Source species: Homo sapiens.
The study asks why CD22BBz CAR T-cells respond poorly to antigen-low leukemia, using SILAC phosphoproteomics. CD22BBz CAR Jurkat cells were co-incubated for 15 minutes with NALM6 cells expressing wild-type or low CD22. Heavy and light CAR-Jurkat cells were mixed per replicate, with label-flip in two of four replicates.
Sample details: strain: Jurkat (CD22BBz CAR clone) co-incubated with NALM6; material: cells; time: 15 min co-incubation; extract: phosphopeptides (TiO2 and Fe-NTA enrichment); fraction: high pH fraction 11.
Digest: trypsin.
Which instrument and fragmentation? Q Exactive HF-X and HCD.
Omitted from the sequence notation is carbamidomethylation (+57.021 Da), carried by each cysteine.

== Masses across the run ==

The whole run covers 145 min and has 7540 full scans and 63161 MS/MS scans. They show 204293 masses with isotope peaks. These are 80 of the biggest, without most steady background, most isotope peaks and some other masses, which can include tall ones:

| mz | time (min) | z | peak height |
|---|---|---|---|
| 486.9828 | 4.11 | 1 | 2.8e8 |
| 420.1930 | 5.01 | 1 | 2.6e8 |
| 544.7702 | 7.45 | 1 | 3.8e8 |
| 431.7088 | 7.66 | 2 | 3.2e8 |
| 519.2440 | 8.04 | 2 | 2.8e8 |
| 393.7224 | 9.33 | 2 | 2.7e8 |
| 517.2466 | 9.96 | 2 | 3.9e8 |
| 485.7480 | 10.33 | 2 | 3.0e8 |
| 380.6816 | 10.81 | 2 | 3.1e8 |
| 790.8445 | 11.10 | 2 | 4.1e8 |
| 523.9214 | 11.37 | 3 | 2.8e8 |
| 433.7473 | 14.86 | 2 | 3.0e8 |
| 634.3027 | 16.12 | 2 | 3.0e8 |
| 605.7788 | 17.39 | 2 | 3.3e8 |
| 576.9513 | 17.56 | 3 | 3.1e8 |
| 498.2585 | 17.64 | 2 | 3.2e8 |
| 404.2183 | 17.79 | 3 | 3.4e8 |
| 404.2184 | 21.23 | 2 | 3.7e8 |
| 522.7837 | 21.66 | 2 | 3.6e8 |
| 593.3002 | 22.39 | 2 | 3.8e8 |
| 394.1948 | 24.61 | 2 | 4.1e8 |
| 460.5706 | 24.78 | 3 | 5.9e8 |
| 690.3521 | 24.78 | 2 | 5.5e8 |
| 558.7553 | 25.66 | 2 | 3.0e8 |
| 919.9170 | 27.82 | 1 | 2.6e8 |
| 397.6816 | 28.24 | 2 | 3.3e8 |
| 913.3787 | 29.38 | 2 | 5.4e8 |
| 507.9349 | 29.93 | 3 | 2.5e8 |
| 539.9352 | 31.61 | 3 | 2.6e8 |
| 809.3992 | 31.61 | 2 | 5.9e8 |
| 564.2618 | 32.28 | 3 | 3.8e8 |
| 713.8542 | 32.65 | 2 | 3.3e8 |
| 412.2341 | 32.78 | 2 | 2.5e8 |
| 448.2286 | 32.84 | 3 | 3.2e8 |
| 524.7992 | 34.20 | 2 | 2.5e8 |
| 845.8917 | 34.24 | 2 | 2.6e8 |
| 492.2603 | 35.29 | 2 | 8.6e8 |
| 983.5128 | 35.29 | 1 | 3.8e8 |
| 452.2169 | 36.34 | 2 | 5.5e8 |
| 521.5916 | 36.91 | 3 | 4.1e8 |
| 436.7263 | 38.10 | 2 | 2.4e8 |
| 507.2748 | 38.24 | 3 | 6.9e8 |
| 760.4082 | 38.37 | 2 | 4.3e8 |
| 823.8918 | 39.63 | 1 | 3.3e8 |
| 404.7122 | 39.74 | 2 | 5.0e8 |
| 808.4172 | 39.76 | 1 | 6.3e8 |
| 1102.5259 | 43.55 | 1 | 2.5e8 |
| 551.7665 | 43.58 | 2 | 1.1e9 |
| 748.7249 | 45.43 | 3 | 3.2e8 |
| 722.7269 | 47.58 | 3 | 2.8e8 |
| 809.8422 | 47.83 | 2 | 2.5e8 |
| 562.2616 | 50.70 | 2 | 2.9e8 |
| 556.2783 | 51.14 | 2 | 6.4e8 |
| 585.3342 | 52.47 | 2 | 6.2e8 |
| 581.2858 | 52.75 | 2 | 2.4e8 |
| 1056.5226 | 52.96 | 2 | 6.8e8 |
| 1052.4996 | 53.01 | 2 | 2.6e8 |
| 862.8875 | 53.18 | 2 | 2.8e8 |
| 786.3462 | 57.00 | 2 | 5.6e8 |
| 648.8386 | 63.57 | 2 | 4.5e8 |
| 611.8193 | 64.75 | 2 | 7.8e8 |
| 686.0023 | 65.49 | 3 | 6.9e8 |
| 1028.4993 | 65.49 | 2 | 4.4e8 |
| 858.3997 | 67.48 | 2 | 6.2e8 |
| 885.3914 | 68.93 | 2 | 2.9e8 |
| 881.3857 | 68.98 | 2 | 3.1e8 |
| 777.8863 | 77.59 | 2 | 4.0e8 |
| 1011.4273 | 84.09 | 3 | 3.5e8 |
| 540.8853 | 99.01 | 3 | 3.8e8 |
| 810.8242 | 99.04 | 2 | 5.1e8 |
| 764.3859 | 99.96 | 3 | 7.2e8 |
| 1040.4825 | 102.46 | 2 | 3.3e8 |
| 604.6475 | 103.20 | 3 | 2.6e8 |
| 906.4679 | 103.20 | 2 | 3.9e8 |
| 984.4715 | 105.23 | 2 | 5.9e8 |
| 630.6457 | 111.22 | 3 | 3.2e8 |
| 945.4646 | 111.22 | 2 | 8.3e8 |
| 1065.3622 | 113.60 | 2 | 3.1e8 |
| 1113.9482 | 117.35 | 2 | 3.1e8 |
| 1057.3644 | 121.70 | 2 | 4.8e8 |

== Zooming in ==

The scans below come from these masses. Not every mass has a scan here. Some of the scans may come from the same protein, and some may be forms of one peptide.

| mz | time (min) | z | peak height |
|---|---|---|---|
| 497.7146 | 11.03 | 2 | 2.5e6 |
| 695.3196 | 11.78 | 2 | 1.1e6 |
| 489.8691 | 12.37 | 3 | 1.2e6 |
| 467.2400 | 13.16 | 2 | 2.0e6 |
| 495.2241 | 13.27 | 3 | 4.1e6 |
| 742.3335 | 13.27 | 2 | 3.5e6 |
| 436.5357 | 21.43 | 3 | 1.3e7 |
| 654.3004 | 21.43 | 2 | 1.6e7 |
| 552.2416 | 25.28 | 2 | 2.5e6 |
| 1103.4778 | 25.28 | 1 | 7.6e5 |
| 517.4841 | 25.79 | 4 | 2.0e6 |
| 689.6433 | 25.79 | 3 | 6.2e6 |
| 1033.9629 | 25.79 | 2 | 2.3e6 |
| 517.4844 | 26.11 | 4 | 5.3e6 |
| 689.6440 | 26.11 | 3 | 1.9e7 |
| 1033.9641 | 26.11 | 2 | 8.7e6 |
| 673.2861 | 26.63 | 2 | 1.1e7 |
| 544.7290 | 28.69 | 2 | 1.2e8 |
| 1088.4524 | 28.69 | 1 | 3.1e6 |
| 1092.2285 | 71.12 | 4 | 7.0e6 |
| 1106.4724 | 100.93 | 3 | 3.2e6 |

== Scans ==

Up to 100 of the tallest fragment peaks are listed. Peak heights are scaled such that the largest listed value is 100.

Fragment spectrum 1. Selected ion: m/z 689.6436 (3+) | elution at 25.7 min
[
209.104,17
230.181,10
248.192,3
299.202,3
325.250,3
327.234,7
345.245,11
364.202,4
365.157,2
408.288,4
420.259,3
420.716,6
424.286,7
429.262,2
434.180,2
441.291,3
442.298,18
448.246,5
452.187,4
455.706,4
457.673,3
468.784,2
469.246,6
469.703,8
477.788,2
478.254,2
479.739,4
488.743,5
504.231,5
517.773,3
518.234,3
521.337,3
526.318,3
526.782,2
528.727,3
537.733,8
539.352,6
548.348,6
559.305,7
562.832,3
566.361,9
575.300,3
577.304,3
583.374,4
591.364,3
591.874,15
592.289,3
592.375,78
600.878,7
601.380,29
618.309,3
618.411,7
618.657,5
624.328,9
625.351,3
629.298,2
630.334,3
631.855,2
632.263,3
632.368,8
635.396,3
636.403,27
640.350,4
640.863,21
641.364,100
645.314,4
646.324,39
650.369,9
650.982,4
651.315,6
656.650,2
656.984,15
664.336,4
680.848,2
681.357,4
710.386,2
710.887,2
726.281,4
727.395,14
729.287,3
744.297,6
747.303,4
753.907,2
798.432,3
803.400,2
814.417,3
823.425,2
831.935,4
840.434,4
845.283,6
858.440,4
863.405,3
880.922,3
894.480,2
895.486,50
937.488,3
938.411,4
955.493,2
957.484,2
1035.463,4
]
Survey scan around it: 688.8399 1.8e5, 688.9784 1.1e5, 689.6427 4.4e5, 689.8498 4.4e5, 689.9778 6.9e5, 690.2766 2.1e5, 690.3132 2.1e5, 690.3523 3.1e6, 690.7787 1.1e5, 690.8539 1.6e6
Annotation: 209.104 b2, 327.234 int. PK(+4)P, 364.202 y7²⁺, 365.157 b4-H3PO4, 448.246 y9²⁺, 452.187 b5-H3PO4, 537.733 b10-H3PO4²⁺, 559.305 y5, 562.832 y11²⁺, 566.361 int. PK(+4)PAPA, 656.984 precursor-H3PO4³⁺, 710.386 y14-H3PO4²⁺, 710.887 y14-H3PO4²⁺ 13C, 727.395 y7, 753.907 y15-H3PO4²⁺, 798.432 y8, 845.283 b8-H3PO4, 880.922 y17-H3PO4²⁺, 895.486 y9
Potential peptides:
#1 HASS(ph)SPES(ph)PK(+4)PAPAPGSHR(+6) 50%
#2 HAS(ph)SSPES(ph)PK(+4)PAPAPGSHR(+6) 35%
#3 HASSS(ph)PES(ph)PK(+4)PAPAPGSHR(+6) 15%
These differ only in where the modification sits.
Protein: Serine/arginine repetitive matrix protein 2 (SRRM2, Q9UQ35)

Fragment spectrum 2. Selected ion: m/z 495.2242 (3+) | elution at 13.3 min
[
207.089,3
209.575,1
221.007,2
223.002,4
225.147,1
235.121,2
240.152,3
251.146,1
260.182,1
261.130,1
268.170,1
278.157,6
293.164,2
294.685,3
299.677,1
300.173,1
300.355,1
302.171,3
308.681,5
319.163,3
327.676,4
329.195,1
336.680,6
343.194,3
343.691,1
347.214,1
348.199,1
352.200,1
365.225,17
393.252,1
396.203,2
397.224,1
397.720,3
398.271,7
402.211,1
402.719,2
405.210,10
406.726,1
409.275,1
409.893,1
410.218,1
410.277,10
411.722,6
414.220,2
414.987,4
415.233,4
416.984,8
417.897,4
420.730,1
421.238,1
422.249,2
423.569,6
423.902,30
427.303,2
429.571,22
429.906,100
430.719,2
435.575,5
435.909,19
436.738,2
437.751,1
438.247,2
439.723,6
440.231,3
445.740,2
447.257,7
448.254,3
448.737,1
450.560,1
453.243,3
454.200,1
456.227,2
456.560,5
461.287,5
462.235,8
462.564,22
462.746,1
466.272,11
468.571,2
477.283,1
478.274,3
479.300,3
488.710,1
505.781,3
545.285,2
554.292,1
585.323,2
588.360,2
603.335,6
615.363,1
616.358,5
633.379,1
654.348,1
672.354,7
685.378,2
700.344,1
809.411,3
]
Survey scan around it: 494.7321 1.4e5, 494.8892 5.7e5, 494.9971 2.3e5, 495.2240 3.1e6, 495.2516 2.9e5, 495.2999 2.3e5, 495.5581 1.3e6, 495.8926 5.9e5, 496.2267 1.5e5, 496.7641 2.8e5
Annotation: 240.152 b4-H3PO4²⁺, 251.146 y2-NH3, 261.130 b2-NH3, 268.170 y2, 278.157 b2, 293.164 y5-H2O²⁺, 302.171 y5²⁺, 308.681 b5-H3PO4²⁺, 336.680 y6-H3PO4²⁺, 347.214 y3-H2O, 348.199 y3-NH3, 365.225 y3, 393.252 b3-NH3, 405.210 y7-H3PO4²⁺, 410.277 b3, 454.200 y7²⁺, 462.564 precursor-H3PO4³⁺, 466.272 y4, 479.300 b4-H3PO4, 488.710 y8-H3PO4²⁺, 585.323 y5-H2O, 603.335 y5, 616.358 b5-H3PO4, 672.354 y6-H3PO4, 809.411 y7-H3PO4
Potential peptides:
#1 R(+6)DK(+4)S(ph)HS(ph)HTPSR(+6) 90%
#2 R(+6)DK(+4)S(ph)HSHT(ph)PSR(+6) 10%
These differ only in where the modification sits.
Protein: Serine/arginine repetitive matrix protein 2 (SRRM2, Q9UQ35)

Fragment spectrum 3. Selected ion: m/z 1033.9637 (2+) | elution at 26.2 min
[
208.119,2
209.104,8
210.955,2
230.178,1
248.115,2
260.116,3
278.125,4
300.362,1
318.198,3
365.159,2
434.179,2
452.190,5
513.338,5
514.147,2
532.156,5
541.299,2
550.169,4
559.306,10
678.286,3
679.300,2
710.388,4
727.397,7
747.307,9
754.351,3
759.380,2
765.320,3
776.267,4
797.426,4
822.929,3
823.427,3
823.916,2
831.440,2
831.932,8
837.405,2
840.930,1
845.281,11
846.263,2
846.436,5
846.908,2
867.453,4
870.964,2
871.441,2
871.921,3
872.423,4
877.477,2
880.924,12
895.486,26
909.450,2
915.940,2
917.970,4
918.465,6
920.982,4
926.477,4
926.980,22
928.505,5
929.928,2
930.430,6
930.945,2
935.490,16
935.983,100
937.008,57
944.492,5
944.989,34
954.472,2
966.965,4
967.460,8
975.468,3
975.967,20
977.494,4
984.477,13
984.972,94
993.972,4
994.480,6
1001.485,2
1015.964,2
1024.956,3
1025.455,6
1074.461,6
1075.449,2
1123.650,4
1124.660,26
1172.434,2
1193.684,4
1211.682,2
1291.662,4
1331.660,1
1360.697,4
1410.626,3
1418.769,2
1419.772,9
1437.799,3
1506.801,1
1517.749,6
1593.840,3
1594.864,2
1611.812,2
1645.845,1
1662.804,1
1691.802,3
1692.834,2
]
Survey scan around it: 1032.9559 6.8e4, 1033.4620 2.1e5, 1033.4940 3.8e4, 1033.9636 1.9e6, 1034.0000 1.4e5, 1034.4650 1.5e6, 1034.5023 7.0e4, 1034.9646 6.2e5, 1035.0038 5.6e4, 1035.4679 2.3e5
Annotation: 209.104 b2, 278.125 b3-H3PO4, 318.198 y2, 365.159 b4-H3PO4, 452.190 b5-H3PO4, 532.156 b5-H2O, 541.299 y5-H2O, 550.169 b5, 559.306 y5, 678.286 b7-H3PO4, 710.388 y14-H3PO4²⁺, 727.397 y7, 754.351 b15-H3PO4²⁺, 759.380 y14²⁺, 776.267 b7, 797.426 y16-H3PO4²⁺, 837.405 y16-H2O²⁺, 845.281 b8-H3PO4, 877.477 y9-H2O, 880.924 y17-H3PO4²⁺, 895.486 y9, 984.972 precursor-H3PO4²⁺, 1024.956 precursor-H2O²⁺, 1025.455 precursor-NH3²⁺, 1074.461 b10-H3PO4, 1124.660 y11, 1172.434 b10, 1193.684 y12-H3PO4, 1291.662 y12, 1410.626 b14-H3PO4, 1419.772 y14-H3PO4, 1506.801 y15-H3PO4, 1517.749 y14, 1593.840 y16-H3PO4, 1691.802 y16
Potential peptides:
#1 HAS(ph)SSPES(ph)PK(+4)PAPAPGSHR(+6) 95%
Protein: Serine/arginine repetitive matrix protein 2 (SRRM2, Q9UQ35)

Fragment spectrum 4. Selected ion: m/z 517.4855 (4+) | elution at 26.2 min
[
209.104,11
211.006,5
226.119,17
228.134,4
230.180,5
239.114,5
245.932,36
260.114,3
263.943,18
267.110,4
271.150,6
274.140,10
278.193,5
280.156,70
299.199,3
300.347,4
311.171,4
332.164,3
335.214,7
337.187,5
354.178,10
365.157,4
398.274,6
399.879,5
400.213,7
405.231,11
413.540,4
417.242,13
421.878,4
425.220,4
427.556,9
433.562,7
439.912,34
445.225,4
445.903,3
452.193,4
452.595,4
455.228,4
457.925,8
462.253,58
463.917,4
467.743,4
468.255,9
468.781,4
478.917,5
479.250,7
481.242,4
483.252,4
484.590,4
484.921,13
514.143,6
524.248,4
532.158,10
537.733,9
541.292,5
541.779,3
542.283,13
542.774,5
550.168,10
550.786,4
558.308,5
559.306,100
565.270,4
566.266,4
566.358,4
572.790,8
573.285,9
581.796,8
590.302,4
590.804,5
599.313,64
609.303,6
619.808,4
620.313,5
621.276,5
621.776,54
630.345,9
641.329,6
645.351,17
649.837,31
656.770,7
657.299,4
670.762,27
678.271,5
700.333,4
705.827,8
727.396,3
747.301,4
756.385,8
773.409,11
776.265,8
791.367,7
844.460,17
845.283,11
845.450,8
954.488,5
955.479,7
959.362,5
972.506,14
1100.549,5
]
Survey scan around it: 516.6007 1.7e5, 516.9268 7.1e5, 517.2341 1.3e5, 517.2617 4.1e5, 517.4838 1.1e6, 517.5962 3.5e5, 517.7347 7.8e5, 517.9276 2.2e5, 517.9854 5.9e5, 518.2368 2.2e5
Annotation: 209.104 b2, 226.119 int. APG, 230.180 int. PK(+4), 271.150 y5-H2O²⁺, 280.156 y5²⁺, 337.187 int. PAPA, 365.157 b4-H3PO4, 398.274 int. PK(+4)PA, 405.231 y3, 445.225 y4-NH3, 452.193 b5-H3PO4, 462.253 y4, 532.158 b5-H2O, 537.733 b10-H3PO4²⁺, 541.292 y5-H2O, 542.283 y5-NH3, 550.168 b5, 559.306 y5, 566.358 int. PK(+4)PAPA, 621.776 b12-H3PO4²⁺, 630.345 y6, 670.762 b12²⁺, 705.827 b14-H3PO4²⁺, 727.396 y7, 776.265 b7, 845.283 b8-H3PO4
Potential peptides:
#1 HAS(ph)SSPES(ph)PK(+4)PAPAPGSHR(+6) 45%
#2 HASSS(ph)PES(ph)PK(+4)PAPAPGSHR(+6) 35%
#3 HASS(ph)SPES(ph)PK(+4)PAPAPGSHR(+6) 15%
These differ only in where the modification sits.
Protein: Serine/arginine repetitive matrix protein 2 (SRRM2, Q9UQ35)

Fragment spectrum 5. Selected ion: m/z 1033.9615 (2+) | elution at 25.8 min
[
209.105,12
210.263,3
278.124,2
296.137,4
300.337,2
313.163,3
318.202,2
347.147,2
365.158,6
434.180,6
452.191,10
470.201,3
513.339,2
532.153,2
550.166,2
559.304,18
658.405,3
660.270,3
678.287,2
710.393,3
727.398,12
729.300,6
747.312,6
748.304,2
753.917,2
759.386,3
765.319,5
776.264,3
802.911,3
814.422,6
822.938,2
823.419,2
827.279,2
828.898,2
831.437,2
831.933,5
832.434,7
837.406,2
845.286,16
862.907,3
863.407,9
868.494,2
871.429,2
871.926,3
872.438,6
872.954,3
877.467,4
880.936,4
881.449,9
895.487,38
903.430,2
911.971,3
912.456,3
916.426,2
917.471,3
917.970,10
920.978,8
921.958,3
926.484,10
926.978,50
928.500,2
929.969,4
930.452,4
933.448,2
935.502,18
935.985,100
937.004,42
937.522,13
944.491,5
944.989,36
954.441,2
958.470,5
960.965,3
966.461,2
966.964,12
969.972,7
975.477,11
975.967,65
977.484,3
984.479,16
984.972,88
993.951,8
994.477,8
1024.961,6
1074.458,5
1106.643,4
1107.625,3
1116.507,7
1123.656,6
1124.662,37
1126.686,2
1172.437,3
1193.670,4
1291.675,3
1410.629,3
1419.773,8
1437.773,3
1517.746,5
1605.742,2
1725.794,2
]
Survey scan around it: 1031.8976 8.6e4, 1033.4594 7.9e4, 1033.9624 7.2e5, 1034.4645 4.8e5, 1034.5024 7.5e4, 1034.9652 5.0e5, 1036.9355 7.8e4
The same precursor as scan 3 and at about the same time. A modification may sit on another residue here, which would move the fragments between the two sites. Shared peaks include scan 3's y2, y5, y7, y9, y11, y12, y14 and y14²⁺.
Annotation: 209.105 b2, 278.124 b3-H2O, 296.137 b3, 318.202 y2, 365.158 b4-H3PO4, 452.191 b5-H3PO4, 532.153 b5-H2O, 550.166 b5, 559.304 y5, 678.287 b7-H3PO4, 710.393 y14-H3PO4²⁺, 727.398 y7, 753.917 y15-H3PO4²⁺, 759.386 y14²⁺, 776.264 b7, 802.911 y15²⁺, 837.406 y16-H3PO4²⁺, 845.286 b8-H3PO4, 877.467 y9-H2O, 880.936 y17-H3PO4²⁺, 895.487 y9, 916.426 y18-H3PO4²⁺, 984.972 precursor-H3PO4²⁺, 1024.961 precursor-H2O²⁺, 1074.458 b10-H3PO4, 1106.643 y11-H2O, 1107.625 y11-NH3, 1124.662 y11, 1172.437 b10, 1193.670 y12-H3PO4, 1291.675 y12, 1410.629 b14-H3PO4, 1419.773 y14-H3PO4, 1517.746 y14
Potential peptides:
#1 HASS(ph)SPES(ph)PK(+4)PAPAPGSHR(+6) 85%
#2 HASSS(ph)PES(ph)PK(+4)PAPAPGSHR(+6) 10%
These differ only in where the modification sits.
Protein: Serine/arginine repetitive matrix protein 2 (SRRM2, Q9UQ35)

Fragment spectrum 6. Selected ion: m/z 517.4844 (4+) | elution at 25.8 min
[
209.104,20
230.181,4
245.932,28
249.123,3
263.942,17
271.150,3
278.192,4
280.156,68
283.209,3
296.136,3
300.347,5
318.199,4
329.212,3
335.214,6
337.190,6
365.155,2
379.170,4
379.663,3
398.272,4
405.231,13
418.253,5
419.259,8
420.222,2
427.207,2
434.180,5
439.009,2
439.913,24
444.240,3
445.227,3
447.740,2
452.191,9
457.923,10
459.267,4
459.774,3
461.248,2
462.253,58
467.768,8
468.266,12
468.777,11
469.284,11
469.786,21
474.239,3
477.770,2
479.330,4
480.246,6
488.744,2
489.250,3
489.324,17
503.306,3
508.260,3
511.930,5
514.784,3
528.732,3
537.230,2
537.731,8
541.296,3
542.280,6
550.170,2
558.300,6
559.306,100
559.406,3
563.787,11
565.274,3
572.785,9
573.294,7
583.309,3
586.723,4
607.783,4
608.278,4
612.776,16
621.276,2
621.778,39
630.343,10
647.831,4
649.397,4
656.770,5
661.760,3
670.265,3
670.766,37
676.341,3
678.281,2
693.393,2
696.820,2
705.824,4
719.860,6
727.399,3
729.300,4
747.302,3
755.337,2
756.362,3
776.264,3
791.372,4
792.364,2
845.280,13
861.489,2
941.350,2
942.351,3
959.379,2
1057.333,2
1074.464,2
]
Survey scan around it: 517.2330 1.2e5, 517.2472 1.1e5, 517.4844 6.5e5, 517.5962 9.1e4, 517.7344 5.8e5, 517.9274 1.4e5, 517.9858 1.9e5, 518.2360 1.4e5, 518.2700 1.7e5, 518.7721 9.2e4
Same neutral mass as scan 5, in a different charge state and at about the same time. A modification may sit on another residue here, which would move the fragments between the two sites. Recurring here: that scan's b2, b3, b5, b7, y2, y5 and y7.
Annotation: 209.104 b2, 230.181 int. PK(+4), 271.150 y5-H2O²⁺, 280.156 y5²⁺, 296.136 b3, 318.199 y2, 337.190 int. PAPA, 365.155 b4-H2O, 398.272 int. PK(+4)PA, 405.231 y3, 444.240 y4-H2O, 445.227 y4-NH3, 452.191 b5-H3PO4, 462.253 y4, 474.239 y13³⁺, 537.731 b10-H3PO4²⁺, 541.296 y5-H2O, 542.280 y5-NH3, 550.170 b5, 559.306 y5, 586.723 b10²⁺, 621.778 b12-H3PO4²⁺, 630.343 y6, 661.760 b12-H2O²⁺, 670.766 b12²⁺, 678.281 b7-H3PO4, 705.824 b14-H3PO4²⁺, 727.399 y7, 776.264 b7, 845.280 b8-H3PO4, 1074.464 b10-H3PO4
Potential peptides:
#1 HASSS(ph)PES(ph)PK(+4)PAPAPGSHR(+6) 60%
#2 HASS(ph)SPES(ph)PK(+4)PAPAPGSHR(+6) 35%
#3 HAS(ph)SSPES(ph)PK(+4)PAPAPGSHR(+6) 5%
These differ only in where the modification sits.
Protein: Serine/arginine repetitive matrix protein 2 (SRRM2, Q9UQ35)

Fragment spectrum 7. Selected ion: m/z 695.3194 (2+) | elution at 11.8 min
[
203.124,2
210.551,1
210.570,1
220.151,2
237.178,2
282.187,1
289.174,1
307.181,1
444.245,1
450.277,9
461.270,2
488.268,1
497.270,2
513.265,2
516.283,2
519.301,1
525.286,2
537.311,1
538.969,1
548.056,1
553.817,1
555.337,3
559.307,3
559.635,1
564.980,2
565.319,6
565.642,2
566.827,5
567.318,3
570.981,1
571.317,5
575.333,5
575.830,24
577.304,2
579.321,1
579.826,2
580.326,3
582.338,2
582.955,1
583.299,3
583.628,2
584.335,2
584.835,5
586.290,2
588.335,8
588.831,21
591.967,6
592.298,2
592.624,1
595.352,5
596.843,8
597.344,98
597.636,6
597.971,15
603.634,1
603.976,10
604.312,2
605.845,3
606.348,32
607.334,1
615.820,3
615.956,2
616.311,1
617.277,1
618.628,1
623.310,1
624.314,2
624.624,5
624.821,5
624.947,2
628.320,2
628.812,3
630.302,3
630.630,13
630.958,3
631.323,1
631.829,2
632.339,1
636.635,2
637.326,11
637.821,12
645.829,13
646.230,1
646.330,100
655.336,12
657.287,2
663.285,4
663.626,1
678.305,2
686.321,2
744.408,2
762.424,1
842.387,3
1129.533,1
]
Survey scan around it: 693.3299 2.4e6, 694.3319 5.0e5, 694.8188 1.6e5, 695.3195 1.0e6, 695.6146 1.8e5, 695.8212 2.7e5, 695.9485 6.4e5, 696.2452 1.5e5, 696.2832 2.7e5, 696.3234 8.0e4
Annotation: 203.124 b2-NH3, 220.151 b2, 282.187 y2, 289.174 b3-H2O, 307.181 b3, 444.245 b4, 450.277 y4, 513.265 b5-H3PO4, 519.301 y5-H3PO4, 617.277 y5, 646.330 precursor-H3PO4²⁺, 686.321 precursor-H2O²⁺, 842.387 b7-H3PO4
Potential peptides:
#1 GR(+6)SHS(ph)R(+6)S(ph)PATR(+6) 80%
#2 GR(+6)S(ph)HSR(+6)S(ph)PATR(+6) 5%
These differ only in where the modification sits.
Protein: Serine/arginine repetitive matrix protein 2 (SRRM2, Q9UQ35)

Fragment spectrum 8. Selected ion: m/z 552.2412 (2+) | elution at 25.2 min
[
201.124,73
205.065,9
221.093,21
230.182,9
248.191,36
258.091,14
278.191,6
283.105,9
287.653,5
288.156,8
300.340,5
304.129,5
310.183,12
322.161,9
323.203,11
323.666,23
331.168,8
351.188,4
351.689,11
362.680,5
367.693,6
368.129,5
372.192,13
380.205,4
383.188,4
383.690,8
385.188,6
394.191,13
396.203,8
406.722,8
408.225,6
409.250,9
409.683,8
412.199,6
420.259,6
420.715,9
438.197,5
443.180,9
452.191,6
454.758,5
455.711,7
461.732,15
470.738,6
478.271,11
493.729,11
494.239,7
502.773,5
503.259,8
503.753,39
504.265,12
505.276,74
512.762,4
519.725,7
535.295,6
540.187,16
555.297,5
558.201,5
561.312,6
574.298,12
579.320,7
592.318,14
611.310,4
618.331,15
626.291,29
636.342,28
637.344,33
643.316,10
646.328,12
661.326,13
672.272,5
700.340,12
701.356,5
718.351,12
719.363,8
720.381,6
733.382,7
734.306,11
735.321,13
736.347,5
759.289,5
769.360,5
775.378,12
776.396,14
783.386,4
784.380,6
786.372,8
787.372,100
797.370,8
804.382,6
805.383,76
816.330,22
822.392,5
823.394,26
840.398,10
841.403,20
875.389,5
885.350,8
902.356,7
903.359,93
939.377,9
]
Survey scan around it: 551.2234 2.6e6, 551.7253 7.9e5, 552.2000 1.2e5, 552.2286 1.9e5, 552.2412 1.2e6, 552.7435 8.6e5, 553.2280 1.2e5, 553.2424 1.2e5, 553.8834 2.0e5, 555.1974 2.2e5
Annotation: 201.124 b2, 230.182 y2-H2O, 248.191 y2, 287.653 y5-H3PO4²⁺, 288.156 b3, 331.168 y6-H3PO4²⁺, 408.225 y3, 443.180 y8-H2O²⁺, 503.259 precursor-H3PO4²⁺, 505.276 y4, 574.298 y5-H3PO4, 661.326 y6-H3PO4, 672.272 y5, 718.351 y7-H3PO4, 805.383 y8-H3PO4, 816.330 y7, 885.350 y8-H2O, 903.359 y8
Potential peptides:
#1 SLSGSS(ph)PCPK(+4) 98%
Protein: Serine/arginine repetitive matrix protein 2 (SRRM2, Q9UQ35)

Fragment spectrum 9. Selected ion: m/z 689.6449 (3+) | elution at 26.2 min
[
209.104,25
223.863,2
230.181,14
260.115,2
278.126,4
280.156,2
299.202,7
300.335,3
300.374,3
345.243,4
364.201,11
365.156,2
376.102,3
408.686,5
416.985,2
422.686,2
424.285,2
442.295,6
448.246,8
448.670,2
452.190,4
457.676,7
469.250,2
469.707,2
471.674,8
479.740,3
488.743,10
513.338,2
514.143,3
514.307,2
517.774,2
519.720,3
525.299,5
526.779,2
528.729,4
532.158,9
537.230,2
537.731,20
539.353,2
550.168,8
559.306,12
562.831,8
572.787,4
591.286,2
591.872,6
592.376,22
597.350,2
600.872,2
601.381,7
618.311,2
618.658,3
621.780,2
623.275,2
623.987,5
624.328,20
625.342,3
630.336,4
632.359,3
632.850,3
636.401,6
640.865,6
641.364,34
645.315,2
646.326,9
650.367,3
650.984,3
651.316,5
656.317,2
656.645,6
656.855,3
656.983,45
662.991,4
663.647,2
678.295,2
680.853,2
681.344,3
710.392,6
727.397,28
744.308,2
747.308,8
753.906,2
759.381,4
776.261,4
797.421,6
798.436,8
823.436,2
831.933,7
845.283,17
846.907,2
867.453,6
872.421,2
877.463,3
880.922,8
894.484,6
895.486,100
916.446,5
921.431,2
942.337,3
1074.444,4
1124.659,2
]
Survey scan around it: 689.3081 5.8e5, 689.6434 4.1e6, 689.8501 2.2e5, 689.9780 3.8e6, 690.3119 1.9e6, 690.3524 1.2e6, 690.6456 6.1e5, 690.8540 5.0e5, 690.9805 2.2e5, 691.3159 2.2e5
The same neutral mass as scan 3, in a different charge state and at about the same time. The peaks in common include scan 3's b2, b5, b7, y5, y7, y9, y11 and y14²⁺.
Annotation: 209.104 b2, 230.181 int. PK(+4), 278.126 b3-H3PO4, 280.156 y5²⁺, 364.201 y7²⁺, 365.156 b4-H3PO4, 376.102 b3, 448.246 y9²⁺, 452.190 b5-H3PO4, 471.674 b9-H3PO4²⁺, 514.307 y10²⁺, 532.158 b5-H2O, 537.731 b10-H3PO4²⁺, 550.168 b5, 559.306 y5, 562.831 y11²⁺, 597.350 y12-H3PO4²⁺, 621.780 b12-H3PO4²⁺, 623.275 int. PES(ph)PK(+4), 630.336 y6, 646.326 y12²⁺, 656.983 precursor-H3PO4³⁺, 710.392 y14-H3PO4²⁺, 727.397 y7, 753.906 y15-H3PO4²⁺, 759.381 y14²⁺, 776.261 b7, 797.421 y16-H3PO4²⁺, 798.436 y8, 845.283 b8-H3PO4, 880.922 y17-H3PO4²⁺, 895.486 y9, 916.446 y18-H3PO4²⁺, 942.337 b9-H3PO4, 1124.659 y11
Potential peptides:
#1 HAS(ph)SSPES(ph)PK(+4)PAPAPGSHR(+6) 95%
Protein: Serine/arginine repetitive matrix protein 2 (SRRM2, Q9UQ35)

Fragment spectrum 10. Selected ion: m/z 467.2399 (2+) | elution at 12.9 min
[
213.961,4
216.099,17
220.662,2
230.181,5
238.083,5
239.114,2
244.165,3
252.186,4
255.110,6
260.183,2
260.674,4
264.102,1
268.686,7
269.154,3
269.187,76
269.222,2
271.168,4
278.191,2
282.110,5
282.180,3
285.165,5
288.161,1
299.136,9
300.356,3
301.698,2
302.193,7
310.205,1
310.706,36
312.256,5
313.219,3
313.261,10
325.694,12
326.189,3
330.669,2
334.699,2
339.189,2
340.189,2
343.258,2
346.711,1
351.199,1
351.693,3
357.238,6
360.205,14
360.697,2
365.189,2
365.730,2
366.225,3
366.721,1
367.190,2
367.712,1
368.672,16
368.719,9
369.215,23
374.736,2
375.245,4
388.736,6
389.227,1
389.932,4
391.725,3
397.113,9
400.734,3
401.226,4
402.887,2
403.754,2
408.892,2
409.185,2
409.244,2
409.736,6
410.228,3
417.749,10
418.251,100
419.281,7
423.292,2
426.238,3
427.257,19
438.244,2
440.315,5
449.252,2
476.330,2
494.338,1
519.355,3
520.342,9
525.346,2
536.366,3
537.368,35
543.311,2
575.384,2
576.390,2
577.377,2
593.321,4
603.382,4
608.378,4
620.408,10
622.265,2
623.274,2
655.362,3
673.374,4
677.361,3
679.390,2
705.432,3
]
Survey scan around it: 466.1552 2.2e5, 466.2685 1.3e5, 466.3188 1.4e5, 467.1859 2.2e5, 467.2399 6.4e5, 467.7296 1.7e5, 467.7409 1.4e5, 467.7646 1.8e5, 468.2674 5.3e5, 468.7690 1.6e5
Annotation: 216.099 b2, 260.183 int. PR(+6), 260.674 y4-NH3²⁺, 269.187 y4²⁺, 299.136 b3-H3PO4, 310.706 y5-H3PO4²⁺, 343.258 y2, 357.238 int. PPR(+6), 374.736 y6-H3PO4²⁺, 397.113 b3, 418.251 precursor-H3PO4²⁺, 423.292 y3-NH3, 440.315 y3, 519.355 y4-H2O, 520.342 y4-NH3, 537.368 y4, 620.408 y5-H3PO4, 655.362 b6-H3PO4
Potential peptides:
#1 SQT(ph)PPR(+6)R(+6) 99%
Protein: Serine/arginine repetitive matrix protein 2 (SRRM2, Q9UQ35)

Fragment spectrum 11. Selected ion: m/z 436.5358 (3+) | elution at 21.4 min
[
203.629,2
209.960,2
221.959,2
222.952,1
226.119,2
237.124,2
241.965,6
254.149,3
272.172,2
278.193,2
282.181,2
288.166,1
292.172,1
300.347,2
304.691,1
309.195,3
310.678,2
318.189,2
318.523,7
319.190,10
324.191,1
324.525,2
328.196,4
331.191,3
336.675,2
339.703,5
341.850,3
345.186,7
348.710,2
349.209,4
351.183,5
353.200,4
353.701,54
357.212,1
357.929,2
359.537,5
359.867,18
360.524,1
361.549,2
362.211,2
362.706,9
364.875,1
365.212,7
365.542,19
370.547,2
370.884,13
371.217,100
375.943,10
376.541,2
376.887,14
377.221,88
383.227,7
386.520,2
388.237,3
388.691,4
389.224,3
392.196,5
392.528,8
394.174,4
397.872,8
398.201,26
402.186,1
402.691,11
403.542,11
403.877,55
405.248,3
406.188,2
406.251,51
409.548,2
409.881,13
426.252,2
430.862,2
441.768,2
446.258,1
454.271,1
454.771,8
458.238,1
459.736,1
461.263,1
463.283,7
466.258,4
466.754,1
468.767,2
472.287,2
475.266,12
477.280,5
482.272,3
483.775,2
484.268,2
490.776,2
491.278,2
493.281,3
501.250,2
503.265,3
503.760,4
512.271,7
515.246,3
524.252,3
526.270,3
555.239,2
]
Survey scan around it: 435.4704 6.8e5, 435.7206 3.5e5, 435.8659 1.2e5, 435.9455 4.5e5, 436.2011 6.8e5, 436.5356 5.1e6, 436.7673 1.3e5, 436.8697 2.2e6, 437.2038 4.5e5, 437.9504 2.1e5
Annotation: 203.629 y3²⁺, 292.172 y2-NH3, 309.195 y2, 319.190 b5-H3PO4²⁺, 388.237 y3-H2O, 389.224 y3-NH3, 402.691 b6-H3PO4²⁺, 403.877 precursor-H3PO4³⁺, 406.251 y3, 430.862 precursor-NH3³⁺, 475.266 y4-H3PO4, 512.271 y8-H3PO4²⁺, 515.246 b8-H3PO4²⁺, 555.239 y4-H2O
Potential peptides:
#1 WGR(+6)S(ph)R(+6)S(ph)PQR(+6) 99%
Protein: Serine/arginine repetitive matrix protein 2 (SRRM2, Q9UQ35)

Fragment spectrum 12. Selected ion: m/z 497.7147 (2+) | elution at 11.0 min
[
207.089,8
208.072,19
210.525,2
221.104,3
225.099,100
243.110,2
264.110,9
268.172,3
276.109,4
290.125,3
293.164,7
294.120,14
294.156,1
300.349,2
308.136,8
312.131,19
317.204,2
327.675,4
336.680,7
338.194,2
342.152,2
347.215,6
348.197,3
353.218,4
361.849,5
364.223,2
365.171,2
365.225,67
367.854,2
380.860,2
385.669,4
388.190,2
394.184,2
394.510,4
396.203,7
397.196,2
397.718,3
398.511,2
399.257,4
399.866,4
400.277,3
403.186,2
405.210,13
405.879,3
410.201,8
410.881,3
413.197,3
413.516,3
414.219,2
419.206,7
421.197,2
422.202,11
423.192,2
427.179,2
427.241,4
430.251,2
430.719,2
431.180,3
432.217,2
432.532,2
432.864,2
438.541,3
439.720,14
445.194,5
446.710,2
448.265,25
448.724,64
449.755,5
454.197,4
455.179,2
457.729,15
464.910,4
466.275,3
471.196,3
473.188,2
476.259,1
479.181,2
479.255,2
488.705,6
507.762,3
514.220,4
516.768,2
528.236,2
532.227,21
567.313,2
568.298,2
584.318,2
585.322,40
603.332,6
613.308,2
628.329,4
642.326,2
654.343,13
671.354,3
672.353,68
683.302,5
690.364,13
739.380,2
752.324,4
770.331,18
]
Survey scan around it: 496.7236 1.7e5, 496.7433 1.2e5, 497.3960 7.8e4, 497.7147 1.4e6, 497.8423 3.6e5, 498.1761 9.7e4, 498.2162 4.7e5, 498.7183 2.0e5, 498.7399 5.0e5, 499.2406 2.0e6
Relative to scan 2, the neutral mass is about 489.24 Da lighter. The peaks in common include scan 2's y2, y3 and y7²⁺.
Annotation: 207.089 b2-H2O, 225.099 b2, 268.172 y2, 293.164 y5-H3PO4²⁺, 294.120 b3-H2O, 312.131 b3, 336.680 y6-H3PO4²⁺, 342.152 y5²⁺, 347.215 y3-H2O, 348.197 y3-NH3, 365.225 y3, 385.669 y6²⁺, 405.210 y7-H3PO4²⁺, 431.180 b4-H2O, 445.194 y7-H2O²⁺, 448.265 y4-H3PO4, 448.724 precursor-H3PO4²⁺, 454.197 y7²⁺, 488.705 precursor-H2O²⁺, 532.227 b5-H3PO4, 585.322 y5-H3PO4, 672.353 y6-H3PO4, 683.302 y5, 752.324 y6-H2O, 770.331 y6
Potential peptides:
#1 SHSHT(ph)PSR(+6) 99%
Protein: Serine/arginine repetitive matrix protein 2 (SRRM2, Q9UQ35)

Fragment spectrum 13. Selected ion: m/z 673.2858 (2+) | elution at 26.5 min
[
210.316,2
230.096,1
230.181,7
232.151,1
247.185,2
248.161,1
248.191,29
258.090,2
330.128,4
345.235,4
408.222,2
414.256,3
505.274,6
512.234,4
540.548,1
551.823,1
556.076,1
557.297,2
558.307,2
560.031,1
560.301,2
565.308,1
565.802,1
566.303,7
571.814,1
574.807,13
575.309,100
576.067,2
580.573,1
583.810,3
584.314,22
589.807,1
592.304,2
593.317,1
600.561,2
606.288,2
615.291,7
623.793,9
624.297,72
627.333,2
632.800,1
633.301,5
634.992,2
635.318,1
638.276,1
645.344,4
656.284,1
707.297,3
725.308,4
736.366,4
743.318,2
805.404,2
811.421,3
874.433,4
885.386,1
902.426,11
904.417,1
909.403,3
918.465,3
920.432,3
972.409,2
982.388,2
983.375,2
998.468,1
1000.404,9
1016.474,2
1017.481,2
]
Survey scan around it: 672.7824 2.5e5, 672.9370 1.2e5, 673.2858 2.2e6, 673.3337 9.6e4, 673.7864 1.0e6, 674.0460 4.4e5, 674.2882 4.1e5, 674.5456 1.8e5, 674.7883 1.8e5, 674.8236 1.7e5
Relative to scan 8, the neutral mass is about 242.09 Da heavier. Shared peaks include scan 8's y2, y3 and y4.
Annotation: 230.181 y2-H2O, 232.151 b2-H3PO4, 248.191 y2, 330.128 b2, 345.235 b3-H3PO4, 408.222 y3, 505.274 y4, 512.234 b4-H3PO4, 592.304 y5, 624.297 precursor-H3PO4²⁺, 656.284 b6-H3PO4, 736.366 y7, 743.318 b7-H3PO4, 918.465 y9-H3PO4, 1000.404 b9-H3PO4
Potential peptides:
#1 R(+6)S(ph)LS(ph)GSSPCPK(+4) 95%
Protein: Serine/arginine repetitive matrix protein 2 (SRRM2, Q9UQ35)

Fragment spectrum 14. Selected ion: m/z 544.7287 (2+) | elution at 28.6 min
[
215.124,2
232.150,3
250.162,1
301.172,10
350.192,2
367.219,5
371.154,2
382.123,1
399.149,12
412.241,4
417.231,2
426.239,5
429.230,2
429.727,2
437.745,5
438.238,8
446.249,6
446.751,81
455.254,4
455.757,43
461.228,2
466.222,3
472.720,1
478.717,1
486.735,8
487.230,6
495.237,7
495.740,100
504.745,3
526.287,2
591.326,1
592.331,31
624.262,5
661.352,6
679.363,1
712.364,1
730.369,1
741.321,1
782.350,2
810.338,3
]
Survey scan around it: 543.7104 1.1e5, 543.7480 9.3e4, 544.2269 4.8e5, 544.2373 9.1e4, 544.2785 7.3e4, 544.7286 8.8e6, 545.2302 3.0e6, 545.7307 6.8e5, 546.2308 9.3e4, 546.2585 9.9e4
Annotation: 232.150 b2-H3PO4, 350.192 y2-NH3, 367.219 y2, 399.149 b3-H3PO4, 412.241 y6-H3PO4²⁺, 461.228 y6²⁺, 495.740 precursor-H3PO4²⁺, 592.331 y4, 624.262 b5-H3PO4, 661.352 y5-H3PO4, 741.321 y5-H2O, 810.338 b6-H3PO4
Potential peptides:
#1 S(ph)R(+6)S(ph)PQWR(+6) 99%
Protein: Serine/arginine repetitive matrix protein 2 (SRRM2, Q9UQ35)

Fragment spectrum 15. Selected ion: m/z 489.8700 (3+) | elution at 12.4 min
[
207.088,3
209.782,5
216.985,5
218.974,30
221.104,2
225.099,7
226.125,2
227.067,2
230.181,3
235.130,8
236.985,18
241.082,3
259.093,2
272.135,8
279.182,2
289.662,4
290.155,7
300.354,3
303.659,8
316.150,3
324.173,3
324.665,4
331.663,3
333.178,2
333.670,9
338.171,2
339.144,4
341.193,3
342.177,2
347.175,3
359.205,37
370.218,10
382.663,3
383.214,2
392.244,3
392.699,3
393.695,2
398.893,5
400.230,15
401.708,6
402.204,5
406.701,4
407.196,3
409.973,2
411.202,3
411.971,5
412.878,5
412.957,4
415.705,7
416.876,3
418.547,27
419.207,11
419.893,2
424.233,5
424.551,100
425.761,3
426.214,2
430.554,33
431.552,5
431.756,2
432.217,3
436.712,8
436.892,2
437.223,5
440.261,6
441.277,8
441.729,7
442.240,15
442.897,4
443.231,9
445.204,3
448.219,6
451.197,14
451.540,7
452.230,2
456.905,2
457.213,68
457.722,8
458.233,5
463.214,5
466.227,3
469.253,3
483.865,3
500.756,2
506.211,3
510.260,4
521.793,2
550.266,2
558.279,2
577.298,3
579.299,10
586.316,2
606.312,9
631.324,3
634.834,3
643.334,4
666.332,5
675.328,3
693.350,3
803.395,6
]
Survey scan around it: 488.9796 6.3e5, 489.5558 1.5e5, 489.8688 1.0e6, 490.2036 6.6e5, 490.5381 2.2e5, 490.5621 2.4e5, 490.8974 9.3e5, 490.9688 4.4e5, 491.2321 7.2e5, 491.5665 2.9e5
Annotation: 235.130 b4-H3PO4²⁺, 272.135 b2, 290.155 y5-H3PO4²⁺, 303.659 b5-H3PO4²⁺, 333.670 y6-H3PO4²⁺, 339.144 y5²⁺, 341.193 y3-H2O, 342.177 y3-NH3, 347.175 b6-H3PO4²⁺, 359.205 y3, 382.663 y6²⁺, 400.230 b3, 402.204 y7-H3PO4²⁺, 415.705 b7-H3PO4²⁺, 442.240 y4-H3PO4, 457.213 precursor-H3PO4³⁺, 469.253 b4-H3PO4, 483.865 precursor-H2O³⁺, 506.211 b8-H3PO4²⁺, 579.299 y5-H3PO4, 606.312 b5-H3PO4, 666.332 y6-H3PO4, 693.350 b6-H3PO4, 803.395 y7-H3PO4
Potential peptides:
#1 RDKS(ph)HSHT(ph)PSR 99%
Protein: Serine/arginine repetitive matrix protein 2 (SRRM2, Q9UQ35)

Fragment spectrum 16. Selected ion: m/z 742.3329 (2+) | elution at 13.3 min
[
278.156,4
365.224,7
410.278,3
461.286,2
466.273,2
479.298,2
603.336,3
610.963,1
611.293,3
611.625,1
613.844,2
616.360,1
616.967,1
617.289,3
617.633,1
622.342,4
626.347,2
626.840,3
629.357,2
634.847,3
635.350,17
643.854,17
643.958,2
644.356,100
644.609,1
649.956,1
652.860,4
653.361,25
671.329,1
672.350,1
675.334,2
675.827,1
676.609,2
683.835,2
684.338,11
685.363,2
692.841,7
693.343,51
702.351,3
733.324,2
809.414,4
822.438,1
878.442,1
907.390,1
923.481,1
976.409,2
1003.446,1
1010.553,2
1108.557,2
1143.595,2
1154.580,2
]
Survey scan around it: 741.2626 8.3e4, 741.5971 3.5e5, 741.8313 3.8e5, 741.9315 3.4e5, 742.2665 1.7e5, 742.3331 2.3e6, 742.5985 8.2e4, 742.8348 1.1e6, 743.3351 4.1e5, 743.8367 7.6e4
Same neutral mass as scan 2, at another charge and at about the same time. Recurring here: that scan's b2, b3, y3, y4 and y5.
Annotation: 278.156 b2, 365.224 y3, 410.278 b3, 466.273 y4, 479.298 b4-H3PO4, 603.336 y5, 616.360 b5-H3PO4, 672.350 y6-H3PO4, 693.343 precursor-H3PO4²⁺, 733.324 precursor-H2O²⁺, 809.414 y7-H3PO4, 907.390 y7, 976.409 y8-H3PO4
Potential peptides:
#1 R(+6)DK(+4)S(ph)HS(ph)HTPSR(+6) 95%
Protein: Serine/arginine repetitive matrix protein 2 (SRRM2, Q9UQ35)

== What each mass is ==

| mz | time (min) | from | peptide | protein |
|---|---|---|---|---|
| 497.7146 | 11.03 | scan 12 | SHSHT(ph)PSR(+6) | SRRM2 |
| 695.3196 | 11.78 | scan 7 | GR(+6)SHS(ph)R(+6)S(ph)PATR(+6) (site uncertain) | SRRM2 |
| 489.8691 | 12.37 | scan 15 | RDKS(ph)HSHT(ph)PSR | SRRM2 |
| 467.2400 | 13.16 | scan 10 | SQT(ph)PPR(+6)R(+6) | SRRM2 |
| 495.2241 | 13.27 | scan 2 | R(+6)DK(+4)S(ph)HS(ph)HTPSR(+6) (site uncertain) | SRRM2 |
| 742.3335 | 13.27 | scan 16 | R(+6)DK(+4)S(ph)HS(ph)HTPSR(+6) | SRRM2 |
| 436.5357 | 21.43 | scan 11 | WGR(+6)S(ph)R(+6)S(ph)PQR(+6) | SRRM2 |
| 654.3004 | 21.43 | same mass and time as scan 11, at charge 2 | WGR(+6)S(ph)R(+6)S(ph)PQR(+6) | SRRM2 |
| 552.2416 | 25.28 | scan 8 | SLSGSS(ph)PCPK(+4) | SRRM2 |
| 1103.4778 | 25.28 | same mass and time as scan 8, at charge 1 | SLSGSS(ph)PCPK(+4) | SRRM2 |
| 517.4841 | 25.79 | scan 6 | HASSS(ph)PES(ph)PK(+4)PAPAPGSHR(+6) (site uncertain) | SRRM2 |
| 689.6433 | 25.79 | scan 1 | HASS(ph)SPES(ph)PK(+4)PAPAPGSHR(+6) (site uncertain) | SRRM2 |
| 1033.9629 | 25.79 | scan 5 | HASS(ph)SPES(ph)PK(+4)PAPAPGSHR(+6) (site uncertain) | SRRM2 |
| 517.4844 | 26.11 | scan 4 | HAS(ph)SSPES(ph)PK(+4)PAPAPGSHR(+6) (site uncertain) | SRRM2 |
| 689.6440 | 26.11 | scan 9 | HAS(ph)SSPES(ph)PK(+4)PAPAPGSHR(+6) | SRRM2 |
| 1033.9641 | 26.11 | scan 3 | HAS(ph)SSPES(ph)PK(+4)PAPAPGSHR(+6) | SRRM2 |
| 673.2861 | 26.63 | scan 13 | R(+6)S(ph)LS(ph)GSSPCPK(+4) | SRRM2 |
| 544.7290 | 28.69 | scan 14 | S(ph)R(+6)S(ph)PQWR(+6) | SRRM2 |
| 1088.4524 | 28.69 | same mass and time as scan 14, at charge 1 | S(ph)R(+6)S(ph)PQWR(+6) | SRRM2 |
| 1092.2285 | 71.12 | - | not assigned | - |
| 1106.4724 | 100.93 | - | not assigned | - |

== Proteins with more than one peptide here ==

- Scans 1, 2, 3, 4, 5, 6, 7, 8, 9, 10, 11, 12, 13, 14, 15 and 16: 9 peptides of Serine/arginine repetitive matrix protein 2 (SRRM2, Q9UQ35). These scans cover residues 433-451, 469-479, 508-514, 522-530, 560-570, 777-787 and 790-796 of its 2752 residues.